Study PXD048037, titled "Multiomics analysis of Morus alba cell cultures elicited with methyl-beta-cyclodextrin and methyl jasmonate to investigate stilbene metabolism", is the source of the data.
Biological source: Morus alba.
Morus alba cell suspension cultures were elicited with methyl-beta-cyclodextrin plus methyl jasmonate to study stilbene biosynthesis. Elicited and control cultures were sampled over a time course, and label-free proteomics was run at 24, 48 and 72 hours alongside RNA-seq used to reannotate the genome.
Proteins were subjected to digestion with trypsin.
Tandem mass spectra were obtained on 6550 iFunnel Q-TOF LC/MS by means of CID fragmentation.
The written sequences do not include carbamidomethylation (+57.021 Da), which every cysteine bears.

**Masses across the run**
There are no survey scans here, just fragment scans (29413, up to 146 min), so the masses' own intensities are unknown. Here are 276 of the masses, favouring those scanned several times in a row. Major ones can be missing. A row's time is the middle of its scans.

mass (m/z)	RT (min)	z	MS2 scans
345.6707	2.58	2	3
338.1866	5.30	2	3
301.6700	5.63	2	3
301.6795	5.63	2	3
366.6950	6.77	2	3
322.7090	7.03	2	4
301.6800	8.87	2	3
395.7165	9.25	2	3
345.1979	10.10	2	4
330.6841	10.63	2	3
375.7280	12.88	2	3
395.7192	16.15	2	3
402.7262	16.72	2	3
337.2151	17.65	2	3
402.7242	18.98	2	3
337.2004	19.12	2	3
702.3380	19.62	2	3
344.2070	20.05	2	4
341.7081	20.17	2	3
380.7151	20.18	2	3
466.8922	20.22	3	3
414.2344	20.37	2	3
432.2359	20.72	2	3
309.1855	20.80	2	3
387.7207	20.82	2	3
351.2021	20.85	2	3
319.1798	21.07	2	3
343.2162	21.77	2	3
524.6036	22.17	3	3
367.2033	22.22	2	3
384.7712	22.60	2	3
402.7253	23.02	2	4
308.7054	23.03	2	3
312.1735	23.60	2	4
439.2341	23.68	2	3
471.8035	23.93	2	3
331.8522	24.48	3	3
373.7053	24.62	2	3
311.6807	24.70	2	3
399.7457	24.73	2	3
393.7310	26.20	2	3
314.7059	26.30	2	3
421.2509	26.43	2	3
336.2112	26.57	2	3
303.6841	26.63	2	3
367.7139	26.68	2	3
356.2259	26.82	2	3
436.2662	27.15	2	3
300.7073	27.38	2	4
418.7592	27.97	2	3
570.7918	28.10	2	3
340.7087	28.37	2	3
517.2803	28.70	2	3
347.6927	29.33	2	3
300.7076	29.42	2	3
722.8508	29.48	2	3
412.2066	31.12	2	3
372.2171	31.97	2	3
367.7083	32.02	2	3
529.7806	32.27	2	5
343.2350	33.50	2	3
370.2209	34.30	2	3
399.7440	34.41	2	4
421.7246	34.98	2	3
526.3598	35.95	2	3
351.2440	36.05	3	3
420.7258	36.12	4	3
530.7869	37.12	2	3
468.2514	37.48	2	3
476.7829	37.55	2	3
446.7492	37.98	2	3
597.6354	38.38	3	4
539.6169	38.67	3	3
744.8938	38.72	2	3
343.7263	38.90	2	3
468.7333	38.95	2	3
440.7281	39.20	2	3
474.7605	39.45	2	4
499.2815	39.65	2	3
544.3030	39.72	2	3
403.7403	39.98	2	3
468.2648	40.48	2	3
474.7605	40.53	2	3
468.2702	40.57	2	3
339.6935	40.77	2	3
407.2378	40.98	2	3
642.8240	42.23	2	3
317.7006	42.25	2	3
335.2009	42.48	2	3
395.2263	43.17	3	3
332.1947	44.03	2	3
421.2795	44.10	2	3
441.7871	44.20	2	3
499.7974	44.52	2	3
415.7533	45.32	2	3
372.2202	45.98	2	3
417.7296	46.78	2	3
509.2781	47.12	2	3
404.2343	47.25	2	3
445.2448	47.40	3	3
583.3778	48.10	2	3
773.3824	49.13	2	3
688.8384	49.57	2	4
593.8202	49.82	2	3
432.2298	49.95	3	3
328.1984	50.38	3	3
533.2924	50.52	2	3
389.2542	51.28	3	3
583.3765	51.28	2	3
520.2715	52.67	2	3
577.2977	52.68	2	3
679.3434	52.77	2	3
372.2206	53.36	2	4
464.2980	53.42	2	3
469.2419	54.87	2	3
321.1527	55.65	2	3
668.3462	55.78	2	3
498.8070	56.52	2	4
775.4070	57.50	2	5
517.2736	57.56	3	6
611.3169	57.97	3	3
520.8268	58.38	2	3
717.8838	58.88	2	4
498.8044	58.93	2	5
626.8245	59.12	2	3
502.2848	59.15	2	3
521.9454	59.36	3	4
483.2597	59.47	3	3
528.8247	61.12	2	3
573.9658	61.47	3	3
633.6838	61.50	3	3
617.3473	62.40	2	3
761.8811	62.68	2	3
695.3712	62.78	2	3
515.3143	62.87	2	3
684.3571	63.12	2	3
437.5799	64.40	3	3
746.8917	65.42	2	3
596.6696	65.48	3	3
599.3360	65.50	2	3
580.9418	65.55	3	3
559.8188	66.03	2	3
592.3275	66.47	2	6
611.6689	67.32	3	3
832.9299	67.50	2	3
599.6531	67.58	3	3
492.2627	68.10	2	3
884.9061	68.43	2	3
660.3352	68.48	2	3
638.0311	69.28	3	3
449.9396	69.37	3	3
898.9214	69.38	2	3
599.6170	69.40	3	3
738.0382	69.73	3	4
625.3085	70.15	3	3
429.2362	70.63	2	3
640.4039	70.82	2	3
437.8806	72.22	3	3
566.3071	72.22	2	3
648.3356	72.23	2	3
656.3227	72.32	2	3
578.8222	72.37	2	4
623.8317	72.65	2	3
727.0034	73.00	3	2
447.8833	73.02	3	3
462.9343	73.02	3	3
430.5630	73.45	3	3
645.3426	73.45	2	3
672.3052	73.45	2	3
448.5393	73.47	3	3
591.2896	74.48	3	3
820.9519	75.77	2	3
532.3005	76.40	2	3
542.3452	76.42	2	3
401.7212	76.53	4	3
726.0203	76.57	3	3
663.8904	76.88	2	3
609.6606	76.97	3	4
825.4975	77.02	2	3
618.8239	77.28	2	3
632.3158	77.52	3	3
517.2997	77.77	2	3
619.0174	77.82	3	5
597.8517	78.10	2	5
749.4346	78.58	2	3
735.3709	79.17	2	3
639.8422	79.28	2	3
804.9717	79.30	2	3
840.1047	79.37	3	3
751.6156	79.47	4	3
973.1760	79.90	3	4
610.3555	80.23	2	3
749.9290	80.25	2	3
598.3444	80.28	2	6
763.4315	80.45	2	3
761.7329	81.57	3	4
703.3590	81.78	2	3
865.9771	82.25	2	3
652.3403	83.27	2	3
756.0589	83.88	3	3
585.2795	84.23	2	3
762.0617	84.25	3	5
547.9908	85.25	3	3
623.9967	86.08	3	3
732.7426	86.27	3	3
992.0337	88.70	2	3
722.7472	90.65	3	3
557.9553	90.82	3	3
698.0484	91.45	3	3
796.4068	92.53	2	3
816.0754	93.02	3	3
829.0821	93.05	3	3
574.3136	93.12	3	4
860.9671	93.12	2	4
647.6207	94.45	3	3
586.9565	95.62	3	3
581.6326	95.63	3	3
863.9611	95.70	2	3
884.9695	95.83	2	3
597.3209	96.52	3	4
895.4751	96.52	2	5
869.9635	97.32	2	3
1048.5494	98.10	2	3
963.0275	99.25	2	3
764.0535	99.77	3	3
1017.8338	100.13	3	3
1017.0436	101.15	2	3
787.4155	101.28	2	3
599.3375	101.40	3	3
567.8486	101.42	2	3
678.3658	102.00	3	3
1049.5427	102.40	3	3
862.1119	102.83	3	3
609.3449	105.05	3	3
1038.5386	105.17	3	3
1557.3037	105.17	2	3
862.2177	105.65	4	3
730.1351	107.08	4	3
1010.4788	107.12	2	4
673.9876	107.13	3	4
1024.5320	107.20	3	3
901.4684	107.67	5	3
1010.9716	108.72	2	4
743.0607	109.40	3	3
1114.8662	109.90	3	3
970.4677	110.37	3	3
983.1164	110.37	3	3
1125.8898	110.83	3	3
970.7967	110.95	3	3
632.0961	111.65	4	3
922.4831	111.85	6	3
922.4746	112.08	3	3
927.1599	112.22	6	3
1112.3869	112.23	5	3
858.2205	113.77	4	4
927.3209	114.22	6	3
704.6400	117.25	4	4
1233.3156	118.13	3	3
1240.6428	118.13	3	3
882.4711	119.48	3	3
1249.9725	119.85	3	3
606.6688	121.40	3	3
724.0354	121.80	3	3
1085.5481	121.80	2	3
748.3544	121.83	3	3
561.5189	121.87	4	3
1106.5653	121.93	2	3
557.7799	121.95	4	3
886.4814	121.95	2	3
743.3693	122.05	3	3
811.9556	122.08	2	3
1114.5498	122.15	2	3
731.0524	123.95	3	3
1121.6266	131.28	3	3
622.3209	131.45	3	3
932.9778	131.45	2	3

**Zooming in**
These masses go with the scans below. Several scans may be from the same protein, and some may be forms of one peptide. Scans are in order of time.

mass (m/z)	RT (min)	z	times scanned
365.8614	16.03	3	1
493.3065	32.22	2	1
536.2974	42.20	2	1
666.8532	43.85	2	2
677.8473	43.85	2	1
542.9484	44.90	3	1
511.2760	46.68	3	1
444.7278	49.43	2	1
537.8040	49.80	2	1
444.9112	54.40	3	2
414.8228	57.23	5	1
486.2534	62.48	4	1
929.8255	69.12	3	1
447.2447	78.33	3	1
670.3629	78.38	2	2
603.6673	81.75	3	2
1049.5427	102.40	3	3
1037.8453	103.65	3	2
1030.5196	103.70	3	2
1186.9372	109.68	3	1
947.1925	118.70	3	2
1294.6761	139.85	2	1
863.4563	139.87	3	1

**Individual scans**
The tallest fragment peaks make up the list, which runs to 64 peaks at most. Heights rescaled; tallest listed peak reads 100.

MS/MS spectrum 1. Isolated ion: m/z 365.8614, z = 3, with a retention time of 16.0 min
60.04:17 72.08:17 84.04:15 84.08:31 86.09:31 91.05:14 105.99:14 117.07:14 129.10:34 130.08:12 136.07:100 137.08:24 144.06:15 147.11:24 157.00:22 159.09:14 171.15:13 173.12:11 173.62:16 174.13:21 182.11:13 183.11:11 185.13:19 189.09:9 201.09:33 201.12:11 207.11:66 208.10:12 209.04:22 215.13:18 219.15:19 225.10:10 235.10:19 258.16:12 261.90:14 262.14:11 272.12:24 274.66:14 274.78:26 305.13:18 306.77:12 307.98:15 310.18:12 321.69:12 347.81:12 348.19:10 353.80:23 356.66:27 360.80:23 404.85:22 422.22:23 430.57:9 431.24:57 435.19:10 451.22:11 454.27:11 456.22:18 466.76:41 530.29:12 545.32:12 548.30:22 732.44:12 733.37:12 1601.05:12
Fragment assignments: 173.62 -> y3^2, 548.30 -> y5, 274.66 -> y5^2, 732.44 -> y7, 431.24 -> y8^2, 466.76 -> y9^2, 235.10 -> b2, 435.19 -> b4, 130.08 -> y1-NH3, 530.29 -> y5-H2O, 422.22 -> y8-H2O^2, 207.11 -> a2, 86.09 -> Imm-L/I, 136.07 -> Imm-Y
Candidates:
* YAEALSDAKK [0.99]
Source protein: Heat shock protein STI (L484_019004, W9R4M6, Morus notabilis)

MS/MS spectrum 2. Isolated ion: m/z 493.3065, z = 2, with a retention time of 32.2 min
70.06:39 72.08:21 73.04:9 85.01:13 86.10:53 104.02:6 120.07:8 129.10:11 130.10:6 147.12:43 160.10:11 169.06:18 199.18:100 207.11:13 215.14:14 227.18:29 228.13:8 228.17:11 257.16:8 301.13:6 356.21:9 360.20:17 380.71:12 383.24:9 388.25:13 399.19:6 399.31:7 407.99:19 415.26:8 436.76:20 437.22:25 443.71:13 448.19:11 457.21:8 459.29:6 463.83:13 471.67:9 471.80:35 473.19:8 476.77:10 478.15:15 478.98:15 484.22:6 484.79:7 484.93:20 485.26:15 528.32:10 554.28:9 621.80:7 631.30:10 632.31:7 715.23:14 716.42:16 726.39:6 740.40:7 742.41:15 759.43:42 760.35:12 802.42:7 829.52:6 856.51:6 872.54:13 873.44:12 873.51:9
Fragment assignments: 147.12 -> y1, 388.25 -> y3, 459.29 -> y4, 759.43 -> y6, 872.54 -> y7, 436.76 -> y7^2, 227.18 -> b2, 356.21 -> b3, 129.10 -> y1-H2O, 742.41 -> y6-NH3, 199.18 -> a2, 484.79 -> p-NH3^2, 86.10 -> Imm-L/I
Candidates:
* ILEK[+43.0058]AIQK [0.90]
Source protein: Aspartyl aminopeptidase (L484_002684, W9S8L4, Morus notabilis)

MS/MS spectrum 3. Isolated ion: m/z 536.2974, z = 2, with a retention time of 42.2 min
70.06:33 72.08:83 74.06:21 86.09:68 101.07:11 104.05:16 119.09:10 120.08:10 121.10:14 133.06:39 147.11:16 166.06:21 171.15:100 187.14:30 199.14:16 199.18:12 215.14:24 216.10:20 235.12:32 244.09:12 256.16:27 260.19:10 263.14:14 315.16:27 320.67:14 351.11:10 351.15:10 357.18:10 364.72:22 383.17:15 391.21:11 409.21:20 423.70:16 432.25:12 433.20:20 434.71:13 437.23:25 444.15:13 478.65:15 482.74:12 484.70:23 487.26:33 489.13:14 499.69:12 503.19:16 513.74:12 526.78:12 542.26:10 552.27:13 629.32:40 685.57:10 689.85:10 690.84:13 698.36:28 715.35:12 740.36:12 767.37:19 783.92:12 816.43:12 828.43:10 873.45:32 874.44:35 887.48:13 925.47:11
Fragment assignments: 260.19 -> y2, 816.43 -> y7, 873.45 -> y8, 437.23 -> y8^2, 199.14 -> b2, 256.16 -> b3, 925.47 -> b9, 171.15 -> a2, 70.06 -> Imm-P, 72.08 -> Imm-V, 86.09 -> Imm-L/I
Candidates:
* VVGPCEVAIK [0.90]
Source protein: Carboxypeptidase (L484_017046, W9SAG0, Morus notabilis)

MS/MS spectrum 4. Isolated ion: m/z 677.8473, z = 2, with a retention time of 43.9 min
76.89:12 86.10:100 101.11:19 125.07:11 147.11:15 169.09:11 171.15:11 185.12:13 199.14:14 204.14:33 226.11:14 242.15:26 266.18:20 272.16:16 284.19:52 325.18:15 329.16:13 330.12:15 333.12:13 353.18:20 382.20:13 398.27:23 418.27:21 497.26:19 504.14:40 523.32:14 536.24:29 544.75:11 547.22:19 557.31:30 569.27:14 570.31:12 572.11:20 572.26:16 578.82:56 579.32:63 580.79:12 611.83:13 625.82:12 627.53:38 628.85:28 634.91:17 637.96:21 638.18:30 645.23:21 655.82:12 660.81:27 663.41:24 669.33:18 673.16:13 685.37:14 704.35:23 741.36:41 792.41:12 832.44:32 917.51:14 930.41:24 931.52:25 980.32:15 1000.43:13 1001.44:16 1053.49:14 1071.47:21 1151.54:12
Fragment assignments: -
Candidates: not identified

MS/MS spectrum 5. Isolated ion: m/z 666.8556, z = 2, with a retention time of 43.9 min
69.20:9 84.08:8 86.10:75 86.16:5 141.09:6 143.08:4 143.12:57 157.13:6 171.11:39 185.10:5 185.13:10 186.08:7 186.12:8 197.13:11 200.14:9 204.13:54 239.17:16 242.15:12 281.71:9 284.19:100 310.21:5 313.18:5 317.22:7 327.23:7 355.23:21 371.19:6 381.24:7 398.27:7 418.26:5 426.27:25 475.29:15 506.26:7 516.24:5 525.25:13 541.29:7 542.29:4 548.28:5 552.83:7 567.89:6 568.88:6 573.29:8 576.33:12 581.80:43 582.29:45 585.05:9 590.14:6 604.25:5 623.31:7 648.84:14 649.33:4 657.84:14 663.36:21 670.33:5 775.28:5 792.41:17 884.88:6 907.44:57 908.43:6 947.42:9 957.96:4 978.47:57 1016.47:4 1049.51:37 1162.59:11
Fragment assignments: 204.13 -> y2, 317.22 -> y3, 418.26 -> y4, 475.29 -> y5, 576.33 -> y6, 663.36 -> y7, 792.41 -> y8, 907.44 -> y9, 978.47 -> y10, 1049.51 -> y11, 525.25 -> y11^2, 1162.59 -> y12, 581.80 -> y12^2, 171.11 -> b2, 284.19 -> b3, 355.23 -> b4, 426.27 -> b5, 541.29 -> b6, 670.33 -> b7, 1016.47 -> b11, 186.12 -> y2-H2O, 516.24 -> y11-H2O^2, 573.29 -> y12-NH3^2, 143.12 -> a2, 398.27 -> a5, 657.84 -> p-H2O^2, 143.08 -> internal AA, 157.13 -> internal LA-CO, 185.13 -> internal LA, 371.19 -> internal LAAD, 86.10 -> Imm-L/I, 582.29 -> y12^2+i
Candidates:
* GILAADESTGTIGK [0.99]
Source protein: Fructose-bisphosphate aldolase (L484_013807, W9R450, Morus notabilis)

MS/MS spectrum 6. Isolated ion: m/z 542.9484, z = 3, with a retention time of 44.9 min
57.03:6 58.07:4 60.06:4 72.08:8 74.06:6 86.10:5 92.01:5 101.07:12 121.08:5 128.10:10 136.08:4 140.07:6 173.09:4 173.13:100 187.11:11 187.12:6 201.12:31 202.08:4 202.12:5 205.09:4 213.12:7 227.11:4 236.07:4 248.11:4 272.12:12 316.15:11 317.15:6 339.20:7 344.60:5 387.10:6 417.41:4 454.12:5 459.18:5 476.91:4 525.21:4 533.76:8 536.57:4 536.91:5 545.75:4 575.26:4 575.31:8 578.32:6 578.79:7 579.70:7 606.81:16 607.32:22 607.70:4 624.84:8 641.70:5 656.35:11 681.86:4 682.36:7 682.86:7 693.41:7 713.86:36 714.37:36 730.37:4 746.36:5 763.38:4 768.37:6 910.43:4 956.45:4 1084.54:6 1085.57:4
Fragment assignments: 746.36 -> y6, 1084.54 -> y9, 606.81 -> y11^2, 656.35 -> y12^2, 713.86 -> y13^2, 763.38 -> y14^2, 201.12 -> b2, 316.15 -> b3, 682.36 -> y6-CH4SO, 681.86 -> y13-CH4SO^2, 74.06 -> a1, 173.13 -> a2, 272.12 -> internal DVG, 339.20 -> internal PQL, 72.08 -> Imm-V, 86.10 -> Imm-L/I, 202.12 -> b2+i
Candidates:
* TVDVGAPQLSM[+15.9949]HSIR [0.90]
Source protein: Aspartyl aminopeptidase (L484_002684, W9S8L4, Morus notabilis)

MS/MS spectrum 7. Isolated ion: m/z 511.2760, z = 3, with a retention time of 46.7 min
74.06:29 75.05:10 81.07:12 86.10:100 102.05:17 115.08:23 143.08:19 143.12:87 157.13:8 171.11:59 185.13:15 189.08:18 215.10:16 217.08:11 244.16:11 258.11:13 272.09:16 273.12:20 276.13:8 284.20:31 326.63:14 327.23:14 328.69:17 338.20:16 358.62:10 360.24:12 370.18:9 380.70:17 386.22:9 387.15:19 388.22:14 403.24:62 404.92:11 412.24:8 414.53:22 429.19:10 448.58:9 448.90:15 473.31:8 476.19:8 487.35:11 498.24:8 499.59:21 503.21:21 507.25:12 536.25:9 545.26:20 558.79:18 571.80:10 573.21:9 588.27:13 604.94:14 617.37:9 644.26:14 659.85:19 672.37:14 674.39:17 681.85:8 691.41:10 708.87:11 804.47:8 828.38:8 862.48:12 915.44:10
Against scan 5, this peptide measures about 199.11 Da heavier. The peaks in common include scan 5's b2 and b3. Moved by the same mass: that scan's y2 to 403.24 (y3 here), y4 to 617.37 (y5 here), y5 to 674.39 (y6 here), y7 to 862.48 (y8 here).
Fragment assignments: 403.24 -> y3, 617.37 -> y5, 674.39 -> y6, 388.22 -> y7^2, 862.48 -> y8, 171.11 -> b2, 284.20 -> b3, 915.44 -> b10, 386.22 -> y3-NH3, 328.69 -> y6-H2O^2, 545.26 -> y10-NH3^2, 143.12 -> a2, 258.11 -> internal AAD, 74.06 -> Imm-T, 86.10 -> Imm-L/I, 102.05 -> Imm-E
Candidates:
* GILAADESTGTIGK[+43.0058]R [0.90]
Source protein: Fructose-bisphosphate aldolase (L484_013807, W9R450, Morus notabilis)

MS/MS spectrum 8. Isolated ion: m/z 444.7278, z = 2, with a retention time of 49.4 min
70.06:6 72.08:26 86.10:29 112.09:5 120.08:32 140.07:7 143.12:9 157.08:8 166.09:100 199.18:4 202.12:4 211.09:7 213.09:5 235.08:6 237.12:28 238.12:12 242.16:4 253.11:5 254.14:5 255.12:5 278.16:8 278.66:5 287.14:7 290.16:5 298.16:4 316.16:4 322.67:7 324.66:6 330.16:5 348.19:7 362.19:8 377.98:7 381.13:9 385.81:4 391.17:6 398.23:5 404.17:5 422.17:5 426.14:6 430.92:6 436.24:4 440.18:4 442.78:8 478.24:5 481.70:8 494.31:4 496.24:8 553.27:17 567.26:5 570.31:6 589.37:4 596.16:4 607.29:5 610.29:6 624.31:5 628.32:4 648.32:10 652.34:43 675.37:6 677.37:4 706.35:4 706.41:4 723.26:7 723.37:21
Fragment assignments: 166.09 -> y1, 237.12 -> y2, 440.18 -> b4, 553.27 -> b5, 652.34 -> b6, 723.37 -> b7, 362.19 -> b7^2, 235.08 -> b2-NH3, 422.17 -> b4-H2O, 706.35 -> b7-NH3, 72.08 -> Imm-V, 86.10 -> Imm-L/I, 120.08 -> Imm-F
Candidates:
* NHSTIVAF [0.85]
Source protein: Aspartyl aminopeptidase (L484_002684, W9S8L4, Morus notabilis)

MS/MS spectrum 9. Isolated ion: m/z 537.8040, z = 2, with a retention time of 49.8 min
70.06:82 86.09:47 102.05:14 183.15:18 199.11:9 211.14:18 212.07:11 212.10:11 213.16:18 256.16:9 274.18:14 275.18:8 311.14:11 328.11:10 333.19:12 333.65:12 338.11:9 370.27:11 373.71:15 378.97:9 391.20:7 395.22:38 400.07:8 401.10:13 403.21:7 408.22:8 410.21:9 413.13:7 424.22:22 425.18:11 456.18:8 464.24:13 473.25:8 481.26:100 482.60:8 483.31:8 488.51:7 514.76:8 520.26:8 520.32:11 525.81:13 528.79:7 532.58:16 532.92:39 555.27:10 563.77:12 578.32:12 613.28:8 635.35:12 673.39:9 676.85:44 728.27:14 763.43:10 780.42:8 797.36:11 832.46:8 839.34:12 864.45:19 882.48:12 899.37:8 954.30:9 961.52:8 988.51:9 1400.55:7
Fragment assignments: 274.18 -> y2, 520.32 -> y4, 635.35 -> y5, 864.45 -> y7, 961.52 -> y8, 481.26 -> y8^2, 211.14 -> b2, 555.27 -> b5, 424.22 -> y7-NH3^2, 882.48 -> b8-H2O, 183.15 -> a2, 528.79 -> p-H2O^2, 70.06 -> Imm-P, 86.09 -> Imm-L/I
Candidates:
* IPTQDFVVR [0.98]
Source protein: Aspartyl aminopeptidase (L484_002684, W9S8L4, Morus notabilis)

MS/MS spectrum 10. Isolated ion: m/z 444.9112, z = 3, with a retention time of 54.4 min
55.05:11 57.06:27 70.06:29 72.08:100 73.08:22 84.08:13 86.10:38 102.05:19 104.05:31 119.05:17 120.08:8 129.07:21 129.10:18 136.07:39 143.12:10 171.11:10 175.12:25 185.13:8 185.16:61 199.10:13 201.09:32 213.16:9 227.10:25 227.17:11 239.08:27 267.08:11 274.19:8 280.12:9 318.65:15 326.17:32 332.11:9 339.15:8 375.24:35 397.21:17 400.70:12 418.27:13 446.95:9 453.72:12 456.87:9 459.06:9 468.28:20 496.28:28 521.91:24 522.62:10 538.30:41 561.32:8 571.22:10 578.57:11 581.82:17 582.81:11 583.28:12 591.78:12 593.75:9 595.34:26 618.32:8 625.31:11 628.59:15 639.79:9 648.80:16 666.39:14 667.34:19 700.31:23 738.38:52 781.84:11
Fragment assignments: 175.12 -> y1, 274.19 -> y2, 375.24 -> y3, 538.30 -> y4, 667.34 -> y5, 738.38 -> y6, 581.82 -> y10^2, 171.11 -> b2, 397.21 -> b4, 496.28 -> b5, 595.34 -> b6, 666.39 -> b7, 143.12 -> a2, 468.28 -> a5, 70.06 -> Imm-P, 72.08 -> Imm-V, 136.07 -> Imm-Y
Candidates:
* VAPEVVAEYTVR [0.99]
Source protein: a variant or close relative of Fructose-bisphosphate aldolase (L484_013807, W9R450, Morus notabilis)

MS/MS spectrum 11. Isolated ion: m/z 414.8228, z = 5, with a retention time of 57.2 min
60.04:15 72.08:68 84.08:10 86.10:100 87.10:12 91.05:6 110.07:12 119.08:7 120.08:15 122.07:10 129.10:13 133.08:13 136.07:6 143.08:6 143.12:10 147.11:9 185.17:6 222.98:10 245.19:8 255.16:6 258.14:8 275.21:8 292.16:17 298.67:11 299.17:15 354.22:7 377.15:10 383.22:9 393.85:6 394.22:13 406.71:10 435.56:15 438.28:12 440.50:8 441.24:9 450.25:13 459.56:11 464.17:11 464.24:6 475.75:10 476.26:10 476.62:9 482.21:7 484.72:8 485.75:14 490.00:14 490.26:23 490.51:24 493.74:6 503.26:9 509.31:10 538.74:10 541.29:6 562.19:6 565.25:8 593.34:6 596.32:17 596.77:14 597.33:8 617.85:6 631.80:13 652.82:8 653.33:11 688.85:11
Fragment assignments: 147.11 -> y1, 275.21 -> y2, 438.28 -> y3, 509.31 -> y4, 255.16 -> y4^2, 298.67 -> y5^2, 441.24 -> y8^2, 503.26 -> y14^3, 450.25 -> b5, 652.82 -> b13^2, 435.56 -> b13^3, 129.10 -> y1-H2O, 143.12 -> a2, 60.04 -> Imm-S, 72.08 -> Imm-V, 84.08 -> Imm-K-NH3, 86.10 -> Imm-L/I, 110.07 -> Imm-H, 120.08 -> Imm-F, 136.07 -> Imm-Y, 87.10 -> Imm-L/I+i, 653.33 -> b13^2+i
Candidates:
* LGAAHLGLGHFDDAVSAYKK [0.90]
Source protein: Heat shock protein STI (L484_019004, W9R4M6, Morus notabilis)

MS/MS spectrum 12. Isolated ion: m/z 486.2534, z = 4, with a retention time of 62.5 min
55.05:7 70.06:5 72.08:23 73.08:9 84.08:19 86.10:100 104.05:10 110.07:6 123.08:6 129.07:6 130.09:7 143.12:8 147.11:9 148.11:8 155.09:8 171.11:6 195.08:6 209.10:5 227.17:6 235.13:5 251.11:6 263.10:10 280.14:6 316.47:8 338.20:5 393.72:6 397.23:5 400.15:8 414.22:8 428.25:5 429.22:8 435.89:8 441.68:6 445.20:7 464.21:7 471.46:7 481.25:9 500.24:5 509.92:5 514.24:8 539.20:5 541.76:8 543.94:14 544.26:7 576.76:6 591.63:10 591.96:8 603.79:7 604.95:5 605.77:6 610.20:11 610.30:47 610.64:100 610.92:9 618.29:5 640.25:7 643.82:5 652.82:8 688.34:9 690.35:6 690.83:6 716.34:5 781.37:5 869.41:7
Fragment assignments: 147.11 -> y1, 576.76 -> y10^2, 690.35 -> y13^2, 543.94 -> y15^3, 610.30 -> y18^3, 171.11 -> b2, 652.82 -> b13^2, 688.34 -> b14^2, 130.09 -> y1-NH3, 643.82 -> b13-H2O^2, 143.12 -> a2, 280.14 -> internal AAH, 72.08 -> Imm-V, 84.08 -> Imm-K-NH3, 86.10 -> Imm-L/I, 110.07 -> Imm-H, 610.64 -> y18^3+i
Candidates:
* LGAAHLGLGHFDDAVSAYK [0.90]
Source protein: Heat shock protein STI (L484_019004, W9R4M6, Morus notabilis)

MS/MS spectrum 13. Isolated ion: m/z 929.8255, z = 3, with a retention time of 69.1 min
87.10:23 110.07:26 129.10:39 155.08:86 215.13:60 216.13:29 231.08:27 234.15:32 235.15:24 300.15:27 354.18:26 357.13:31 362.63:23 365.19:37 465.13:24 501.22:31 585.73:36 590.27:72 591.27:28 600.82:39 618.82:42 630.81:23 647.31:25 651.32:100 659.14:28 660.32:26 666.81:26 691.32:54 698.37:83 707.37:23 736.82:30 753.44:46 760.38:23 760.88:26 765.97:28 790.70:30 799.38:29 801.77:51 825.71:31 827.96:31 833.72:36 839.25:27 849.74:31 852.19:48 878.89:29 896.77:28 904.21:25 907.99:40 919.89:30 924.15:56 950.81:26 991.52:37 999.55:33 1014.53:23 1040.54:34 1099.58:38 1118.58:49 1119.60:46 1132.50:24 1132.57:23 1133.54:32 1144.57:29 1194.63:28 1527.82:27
Fragment assignments: 234.15 -> y2, 590.27 -> y6, 691.32 -> y7, 1132.50 -> y11, 630.81 -> y12^2, 1118.58 -> y21^2, 300.15 -> b3, 1014.53 -> b9, 651.32 -> b12^2, 1527.82 -> b14, 999.55 -> b18^2, 1099.58 -> b20^2, 129.10 -> y1-H2O, 216.13 -> y2-H2O, 991.52 -> y19-H2O^2, 1040.54 -> b19-NH3^2, 924.15 -> p-NH3^3, 110.07 -> Imm-H
Candidates:
* ALN[+0.9840]DHHVLLEGTLLKPNMVTPGSDSK [0.65]
Source protein: a variant or close relative of Fructose-bisphosphate aldolase (L484_013807, W9R450, Morus notabilis), if the peptide is right

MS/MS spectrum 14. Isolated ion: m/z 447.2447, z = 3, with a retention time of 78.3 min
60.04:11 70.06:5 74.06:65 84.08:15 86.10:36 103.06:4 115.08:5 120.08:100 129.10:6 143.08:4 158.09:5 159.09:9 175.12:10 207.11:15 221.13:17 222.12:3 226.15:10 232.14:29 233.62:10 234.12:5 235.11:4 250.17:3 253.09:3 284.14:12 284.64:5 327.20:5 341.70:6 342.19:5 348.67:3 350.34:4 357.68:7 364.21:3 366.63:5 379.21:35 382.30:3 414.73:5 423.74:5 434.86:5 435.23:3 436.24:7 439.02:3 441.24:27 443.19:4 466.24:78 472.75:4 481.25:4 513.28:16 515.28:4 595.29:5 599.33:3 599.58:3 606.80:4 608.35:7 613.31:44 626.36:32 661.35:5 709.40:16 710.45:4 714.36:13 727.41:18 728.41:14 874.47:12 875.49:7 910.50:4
Fragment assignments: 175.12 -> y1, 232.14 -> y2, 379.21 -> y3, 466.24 -> y4, 233.62 -> y4^2, 613.31 -> y5, 714.36 -> y6, 357.68 -> y6^2, 226.15 -> b2, 513.28 -> b4, 626.36 -> b5, 727.41 -> b6, 364.21 -> b6^2, 874.47 -> b7, 481.25 -> b8^2, 158.09 -> y1-NH3, 595.29 -> y5-H2O, 348.67 -> y6-H2O^2, 608.35 -> b5-H2O, 709.40 -> b6-H2O, 472.75 -> b8-NH3^2, 441.24 -> p-H2O^3, 284.14 -> internal PW, 60.04 -> Imm-S, 70.06 -> Imm-P, 74.06 -> Imm-T, 84.08 -> Imm-K-NH3, 86.10 -> Imm-L/I, 120.08 -> Imm-F, 159.09 -> Imm-W
Candidates:
* KPWTLTFSFGR [0.99]
Source protein: a variant or close relative of Fructose-bisphosphate aldolase (L484_013807, W9R450, Morus notabilis)

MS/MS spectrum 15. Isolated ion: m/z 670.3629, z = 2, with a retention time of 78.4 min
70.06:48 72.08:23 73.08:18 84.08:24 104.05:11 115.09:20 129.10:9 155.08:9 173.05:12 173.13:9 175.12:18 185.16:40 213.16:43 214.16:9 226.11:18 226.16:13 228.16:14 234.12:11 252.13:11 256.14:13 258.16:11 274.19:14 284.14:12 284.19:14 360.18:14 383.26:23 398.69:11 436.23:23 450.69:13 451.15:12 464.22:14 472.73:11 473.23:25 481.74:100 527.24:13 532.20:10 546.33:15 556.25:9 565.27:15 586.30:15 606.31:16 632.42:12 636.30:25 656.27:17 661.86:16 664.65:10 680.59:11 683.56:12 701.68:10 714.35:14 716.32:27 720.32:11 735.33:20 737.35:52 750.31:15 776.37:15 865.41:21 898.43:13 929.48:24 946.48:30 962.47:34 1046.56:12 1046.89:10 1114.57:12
Same neutral mass as scan 14, at another charge and at about the same time. Recurring here: scan 14's b2, y1 and y6.
Fragment assignments: 175.12 -> y1, 714.35 -> y6, 1114.57 -> y9, 606.31 -> y10^2, 226.16 -> b2, 661.86 -> p-NH3^2, 70.06 -> Imm-P, 84.08 -> Imm-K-NH3
Candidates:
* KPWTLTFSFGR [0.90]
Source protein: a variant or close relative of Fructose-bisphosphate aldolase (L484_013807, W9R450, Morus notabilis)
Probable second peptide in the scan: IVIGLYGDDVPQTAENFR (3+), giving 213.16 -> b2, 383.26 -> b4, 436.23 -> y3, 737.35 -> y6, 865.41 -> y7, 946.48 -> b9, 962.47 -> y8

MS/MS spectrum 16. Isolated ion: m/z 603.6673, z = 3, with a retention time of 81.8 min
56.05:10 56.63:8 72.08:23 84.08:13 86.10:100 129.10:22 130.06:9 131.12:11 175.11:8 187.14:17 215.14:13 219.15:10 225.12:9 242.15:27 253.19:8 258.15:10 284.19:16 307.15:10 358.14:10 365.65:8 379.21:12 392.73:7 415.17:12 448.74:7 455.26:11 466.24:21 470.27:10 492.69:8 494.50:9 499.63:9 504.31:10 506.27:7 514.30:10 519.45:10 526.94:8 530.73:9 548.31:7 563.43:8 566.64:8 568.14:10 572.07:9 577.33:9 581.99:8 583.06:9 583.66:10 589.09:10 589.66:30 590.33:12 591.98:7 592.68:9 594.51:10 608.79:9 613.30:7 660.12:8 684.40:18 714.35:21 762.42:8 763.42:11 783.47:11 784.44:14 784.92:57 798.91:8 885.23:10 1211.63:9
Against scan 14, this peptide measures about 469.27 Da heavier. Recurring here: that scan's y1, y3, y4, y5 and y6.
Fragment assignments: 175.11 -> y1, 379.21 -> y3, 466.24 -> y4, 613.30 -> y5, 307.15 -> y5^2, 714.35 -> y6, 1211.63 -> y10, 242.15 -> b2, 470.27 -> b4, 548.31 -> b9^2, 225.12 -> b2-NH3, 590.33 -> b10-NH3^2, 84.08 -> Imm-K-NH3, 86.10 -> Imm-L/I
Candidates:
* LQGK[+43.0058]KPWTLTFSFGR [0.65]
* LQGKK[+43.0058]PWTLTFSFGR [0.15]
These differ only in where the modification sits.
Source protein: a variant or close relative of Fructose-bisphosphate aldolase (L484_013807, W9R450, Morus notabilis), if the peptide is right

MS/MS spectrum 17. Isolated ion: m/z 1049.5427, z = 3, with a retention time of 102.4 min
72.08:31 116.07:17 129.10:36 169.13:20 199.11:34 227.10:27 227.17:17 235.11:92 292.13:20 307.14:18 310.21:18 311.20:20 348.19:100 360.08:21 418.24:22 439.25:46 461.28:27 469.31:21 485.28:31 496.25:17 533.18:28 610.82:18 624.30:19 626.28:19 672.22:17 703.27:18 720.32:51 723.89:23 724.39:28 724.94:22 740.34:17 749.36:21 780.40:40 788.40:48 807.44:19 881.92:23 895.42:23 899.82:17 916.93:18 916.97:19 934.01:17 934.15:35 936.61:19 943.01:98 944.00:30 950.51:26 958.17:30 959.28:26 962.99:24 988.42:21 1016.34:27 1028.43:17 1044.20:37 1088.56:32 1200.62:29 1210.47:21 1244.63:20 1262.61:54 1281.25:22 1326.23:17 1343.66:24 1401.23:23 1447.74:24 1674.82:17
Fragment assignments: 1447.74 -> y13, 1343.66 -> y24^2, 235.11 -> b2, 348.19 -> b3, 461.28 -> b4, 749.36 -> b6, 72.08 -> Imm-V
Candidates:
* YAIICQENGLVPIVEPEILVDGPHDIS[+27.9949]K [0.30]
Source protein: a variant or close relative of Fructose-bisphosphate aldolase (L484_013807, W9R450, Morus notabilis), if the peptide is right

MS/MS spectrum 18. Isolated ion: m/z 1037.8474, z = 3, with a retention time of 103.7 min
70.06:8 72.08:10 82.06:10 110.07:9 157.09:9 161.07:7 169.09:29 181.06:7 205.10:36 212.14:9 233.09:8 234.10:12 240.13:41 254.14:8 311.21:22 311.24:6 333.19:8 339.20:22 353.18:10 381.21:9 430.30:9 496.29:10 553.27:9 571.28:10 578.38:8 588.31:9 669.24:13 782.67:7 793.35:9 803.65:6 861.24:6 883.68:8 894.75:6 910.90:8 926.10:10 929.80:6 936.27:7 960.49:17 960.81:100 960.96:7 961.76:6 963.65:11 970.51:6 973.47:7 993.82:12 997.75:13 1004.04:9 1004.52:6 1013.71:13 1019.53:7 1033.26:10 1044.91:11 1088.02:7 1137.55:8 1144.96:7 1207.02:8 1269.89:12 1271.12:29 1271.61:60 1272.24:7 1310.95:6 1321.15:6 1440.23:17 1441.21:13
Fragment assignments: -
Candidates: no peptide assigned

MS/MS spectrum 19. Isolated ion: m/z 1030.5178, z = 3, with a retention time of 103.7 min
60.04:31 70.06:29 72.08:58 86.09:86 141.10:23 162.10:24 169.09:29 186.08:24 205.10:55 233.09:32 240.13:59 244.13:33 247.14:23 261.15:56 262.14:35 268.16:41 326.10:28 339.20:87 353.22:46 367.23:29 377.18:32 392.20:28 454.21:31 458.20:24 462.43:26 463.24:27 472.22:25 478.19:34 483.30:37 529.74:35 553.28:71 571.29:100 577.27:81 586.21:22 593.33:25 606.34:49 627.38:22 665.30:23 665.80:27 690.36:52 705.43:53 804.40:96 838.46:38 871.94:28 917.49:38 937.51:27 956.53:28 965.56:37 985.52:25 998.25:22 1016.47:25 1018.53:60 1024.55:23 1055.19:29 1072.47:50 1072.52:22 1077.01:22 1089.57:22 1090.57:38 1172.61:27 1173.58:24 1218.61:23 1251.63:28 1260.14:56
Fragment assignments: 261.15 -> y2, 392.20 -> y3, 463.24 -> y4, 577.27 -> y5, 690.36 -> y6, 804.40 -> y7, 917.49 -> y8, 1018.53 -> y9, 1089.57 -> y10, 1218.61 -> y11, 1077.01 -> y20^2, 1260.14 -> y24^2, 233.09 -> b2, 472.22 -> b5, 571.29 -> b6, 838.46 -> b9, 937.51 -> b10, 244.13 -> y2-NH3, 1251.63 -> y24-NH3^2, 454.21 -> b5-H2O, 553.28 -> b6-H2O, 205.10 -> a2, 240.13 -> internal PAA, 268.16 -> internal AVP, 339.20 -> internal PAAV, 367.23 -> internal VPAV, 70.06 -> Imm-P, 72.08 -> Imm-V, 86.09 -> Imm-L/I
Candidates:
* TMPAAVPAVVFLSGGQSEEEATLNLNAMNK [0.99]
Source protein: a variant or close relative of Fructose-bisphosphate aldolase (L484_013807, W9R450, Morus notabilis)

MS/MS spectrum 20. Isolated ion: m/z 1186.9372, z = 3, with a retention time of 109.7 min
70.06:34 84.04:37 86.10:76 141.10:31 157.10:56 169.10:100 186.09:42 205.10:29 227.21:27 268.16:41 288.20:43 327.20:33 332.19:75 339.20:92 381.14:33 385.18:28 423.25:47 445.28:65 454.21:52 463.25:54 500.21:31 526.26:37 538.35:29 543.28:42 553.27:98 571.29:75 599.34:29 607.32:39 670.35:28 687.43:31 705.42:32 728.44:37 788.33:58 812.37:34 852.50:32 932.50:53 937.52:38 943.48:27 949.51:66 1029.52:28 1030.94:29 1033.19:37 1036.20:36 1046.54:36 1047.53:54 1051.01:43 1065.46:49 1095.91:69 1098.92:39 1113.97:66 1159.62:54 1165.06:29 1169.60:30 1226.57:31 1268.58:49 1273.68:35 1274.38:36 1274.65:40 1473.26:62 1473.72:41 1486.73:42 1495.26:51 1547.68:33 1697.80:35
Fragment assignments: 932.50 -> y8, 1046.54 -> y9, 1159.62 -> y10, 1273.68 -> y11, 571.29 -> b6, 937.52 -> b10, 599.34 -> y5-NH3, 1029.52 -> y9-NH3, 454.21 -> b5-H2O, 553.27 -> b6-H2O, 205.10 -> a2, 268.16 -> internal AVP, 70.06 -> Imm-P, 84.04 -> Imm-E-H2O, 86.10 -> Imm-L/I
Candidates:
* TMPAAVPAVVFLSGGQSEEEATLNLNAMNKLQGK[+43.0058] [0.20]
* TMPAAVPAVVFLSGGQSEEEATLNLNAMNK[+43.0058]LQGK [0.20]
These differ only in where the modification sits.
Source protein: a variant or close relative of Fructose-bisphosphate aldolase (L484_013807, W9R450, Morus notabilis), if the peptide is right

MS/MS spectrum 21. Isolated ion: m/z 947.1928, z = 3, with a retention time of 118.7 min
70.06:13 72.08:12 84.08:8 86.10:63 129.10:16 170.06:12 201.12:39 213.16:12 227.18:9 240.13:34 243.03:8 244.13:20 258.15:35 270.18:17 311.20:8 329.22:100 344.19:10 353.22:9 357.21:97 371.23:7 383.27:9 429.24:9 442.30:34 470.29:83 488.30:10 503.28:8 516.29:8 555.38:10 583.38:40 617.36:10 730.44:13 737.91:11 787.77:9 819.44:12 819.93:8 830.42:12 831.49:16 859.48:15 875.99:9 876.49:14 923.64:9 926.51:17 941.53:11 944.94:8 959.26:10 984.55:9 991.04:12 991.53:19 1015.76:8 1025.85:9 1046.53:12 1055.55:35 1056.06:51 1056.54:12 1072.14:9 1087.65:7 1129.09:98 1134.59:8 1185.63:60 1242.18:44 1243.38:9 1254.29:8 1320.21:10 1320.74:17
Fragment assignments: 488.30 -> y4, 831.49 -> y7, 1087.65 -> y10, 737.91 -> y14^2, 819.44 -> y15^2, 875.99 -> y16^2, 926.51 -> y17^2, 991.04 -> y18^2, 1055.55 -> y19^2, 1129.09 -> y20^2, 1185.63 -> y21^2, 1242.18 -> y22^2, 1320.21 -> y24^2, 201.12 -> b2, 258.15 -> b3, 357.21 -> b4, 470.29 -> b5, 583.38 -> b6, 730.44 -> b7, 859.48 -> b8, 129.10 -> y1-H2O, 1046.53 -> y19-H2O^2, 240.13 -> b3-H2O, 329.22 -> a4, 442.30 -> a5, 941.53 -> p-NH3^3, 213.16 -> internal VI, 227.18 -> internal IL, 244.13 -> internal SGV, 270.18 -> internal GVI, 383.27 -> internal GVIL, 503.28 -> internal ILFE, 70.06 -> Imm-P, 72.08 -> Imm-V, 86.10 -> Imm-L/I, 876.49 -> y16^2+i, 991.53 -> y18^2+i, 1056.06 -> y19^2+i
Candidates:
* LSGVILFEETLYQSTAAGKPFVEVLK [0.99]
Source protein: Fructose-bisphosphate aldolase (L484_013807, W9R450, Morus notabilis)

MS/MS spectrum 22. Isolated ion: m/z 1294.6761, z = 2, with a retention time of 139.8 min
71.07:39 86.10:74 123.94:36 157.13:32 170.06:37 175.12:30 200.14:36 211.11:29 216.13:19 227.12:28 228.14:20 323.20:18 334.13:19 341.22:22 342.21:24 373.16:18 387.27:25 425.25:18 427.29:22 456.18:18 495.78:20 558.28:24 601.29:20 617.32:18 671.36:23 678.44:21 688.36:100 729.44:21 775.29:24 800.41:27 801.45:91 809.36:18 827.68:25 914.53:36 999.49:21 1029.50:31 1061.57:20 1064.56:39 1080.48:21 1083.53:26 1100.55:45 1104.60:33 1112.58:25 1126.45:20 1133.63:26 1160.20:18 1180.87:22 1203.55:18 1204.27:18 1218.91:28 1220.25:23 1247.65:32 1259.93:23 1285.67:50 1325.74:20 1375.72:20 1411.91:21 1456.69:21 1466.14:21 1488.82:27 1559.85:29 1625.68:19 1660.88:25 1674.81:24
Fragment assignments: 175.12 -> y1, 387.27 -> y3, 617.32 -> y5, 688.36 -> y6, 801.45 -> y7, 914.53 -> y8, 1247.65 -> y11, 1375.72 -> y12, 1488.82 -> y13, 1559.85 -> y14, 1660.88 -> y15, 671.36 -> b6, 800.41 -> b7, 1029.50 -> b9, 1100.55 -> b10, 1674.81 -> b15, 1083.53 -> b10-NH3, 1285.67 -> p-H2O^2, 86.10 -> Imm-L/I
Candidates:
* LLDITDEQTALQDAFLLADDVLR [0.99]
Source protein: Cell division protein FtsZ-1-like protein (L484_014029, W9RBJ2, Morus notabilis)

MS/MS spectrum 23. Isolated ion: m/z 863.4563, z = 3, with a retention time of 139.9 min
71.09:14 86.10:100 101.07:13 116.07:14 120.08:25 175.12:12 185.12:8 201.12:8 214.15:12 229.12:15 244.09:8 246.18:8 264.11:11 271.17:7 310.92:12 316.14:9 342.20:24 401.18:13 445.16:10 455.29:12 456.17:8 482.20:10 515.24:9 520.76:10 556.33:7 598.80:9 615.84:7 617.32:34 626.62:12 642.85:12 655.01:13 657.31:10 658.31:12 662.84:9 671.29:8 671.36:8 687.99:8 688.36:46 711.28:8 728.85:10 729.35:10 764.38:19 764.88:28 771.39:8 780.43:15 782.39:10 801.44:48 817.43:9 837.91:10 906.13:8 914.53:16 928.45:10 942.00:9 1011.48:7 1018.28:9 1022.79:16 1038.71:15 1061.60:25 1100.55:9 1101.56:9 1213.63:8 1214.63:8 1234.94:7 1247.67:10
Same neutral mass as scan 22, in a different charge state and at about the same time. Recurring here: that scan's b6, b10, y1, y5, y6, y7, y8 and y11.
Fragment assignments: 175.12 -> y1, 617.32 -> y5, 688.36 -> y6, 801.44 -> y7, 914.53 -> y8, 1061.60 -> y9, 1247.67 -> y11, 780.43 -> y14^2, 342.20 -> b3, 455.29 -> b4, 556.33 -> b5, 671.36 -> b6, 928.45 -> b8, 1100.55 -> b10, 1213.63 -> b11, 782.39 -> b7-H2O, 1011.48 -> b9-H2O, 201.12 -> internal LD-CO, 229.12 -> internal LD, 86.10 -> Imm-L/I, 101.07 -> Imm-Q, 120.08 -> Imm-F, 1214.63 -> b11+i
Candidates:
* LLDITDEQTALQDAFLLADDVLR [0.99]
Source protein: Cell division protein FtsZ-1-like protein (L484_014029, W9RBJ2, Morus notabilis)

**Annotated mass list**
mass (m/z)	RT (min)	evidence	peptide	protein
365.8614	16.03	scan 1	YAEALSDAKK	Heat shock protein STI (W9R4M6)
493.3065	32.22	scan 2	ILEK[+43.0058]AIQK	Aspartyl aminopeptidase (W9S8L4)
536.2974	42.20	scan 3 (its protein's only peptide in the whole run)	VVGPCEVAIK	Carboxypeptidase (W9SAG0) (rests on one peptide)
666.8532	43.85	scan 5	GILAADESTGTIGK	Fructose-bisphosphate aldolase (W9R450)
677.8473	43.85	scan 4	not assigned	-
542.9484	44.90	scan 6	TVDVGAPQLSM[+15.9949]HSIR	Aspartyl aminopeptidase (W9S8L4)
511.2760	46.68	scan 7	GILAADESTGTIGK[+43.0058]R	Fructose-bisphosphate aldolase (W9R450)
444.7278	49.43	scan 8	NHSTIVAF	Aspartyl aminopeptidase (W9S8L4)
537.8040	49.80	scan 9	IPTQDFVVR	Aspartyl aminopeptidase (W9S8L4)
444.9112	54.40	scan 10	VAPEVVAEYTVR	a variant or close relative of Fructose-bisphosphate aldolase (W9R450)
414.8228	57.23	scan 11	LGAAHLGLGHFDDAVSAYKK	Heat shock protein STI (W9R4M6)
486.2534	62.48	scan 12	LGAAHLGLGHFDDAVSAYK	Heat shock protein STI (W9R4M6)
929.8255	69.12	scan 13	ALN[+0.9840]DHHVLLEGTLLKPNMVTPGSDSK (uncertain)	a variant or close relative of Fructose-bisphosphate aldolase (W9R450), if the peptide is right
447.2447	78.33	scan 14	KPWTLTFSFGR	a variant or close relative of Fructose-bisphosphate aldolase (W9R450)
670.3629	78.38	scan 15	KPWTLTFSFGR	a variant or close relative of Fructose-bisphosphate aldolase (W9R450)
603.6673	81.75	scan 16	LQGK[+43.0058]KPWTLTFSFGR (uncertain)	a variant or close relative of Fructose-bisphosphate aldolase (W9R450), if the peptide is right
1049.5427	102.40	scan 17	YAIICQENGLVPIVEPEILVDGPHDIS[+27.9949]K (only a guess)	a variant or close relative of Fructose-bisphosphate aldolase (W9R450), if the peptide is right
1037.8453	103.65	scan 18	not assigned	-
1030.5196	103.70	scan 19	TMPAAVPAVVFLSGGQSEEEATLNLNAMNK	a variant or close relative of Fructose-bisphosphate aldolase (W9R450)
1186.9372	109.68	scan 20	TMPAAVPAVVFLSGGQSEEEATLNLNAMNKLQGK[+43.0058] (only a guess)	a variant or close relative of Fructose-bisphosphate aldolase (W9R450), if the peptide is right
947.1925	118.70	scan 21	LSGVILFEETLYQSTAAGKPFVEVLK	Fructose-bisphosphate aldolase (W9R450)
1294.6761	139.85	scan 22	LLDITDEQTALQDAFLLADDVLR	Cell division protein FtsZ-1-like protein (W9RBJ2)
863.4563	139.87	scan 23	LLDITDEQTALQDAFLLADDVLR	Cell division protein FtsZ-1-like protein (W9RBJ2)

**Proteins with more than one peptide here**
- Scans 1, 11 and 12: 3 peptides of Heat shock protein STI (L484_019004, W9R4M6, Morus notabilis). These scans cover residues 52-61 and 76-95 of its 574 residues.
- Scans 2, 6, 8 and 9: 4 peptides of Aspartyl aminopeptidase (L484_002684, W9S8L4, Morus notabilis). These scans cover residues 62-69, 364-371, 432-440 and 461-475 of its 507 residues.
- Scans 5, 7, 10, 14, 15, 19 and 21: 6 peptides of Fructose-bisphosphate aldolase (L484_013807, W9R450, Morus notabilis) or of its close relatives. Scans 13, 16, 17 and 20 may belong here too.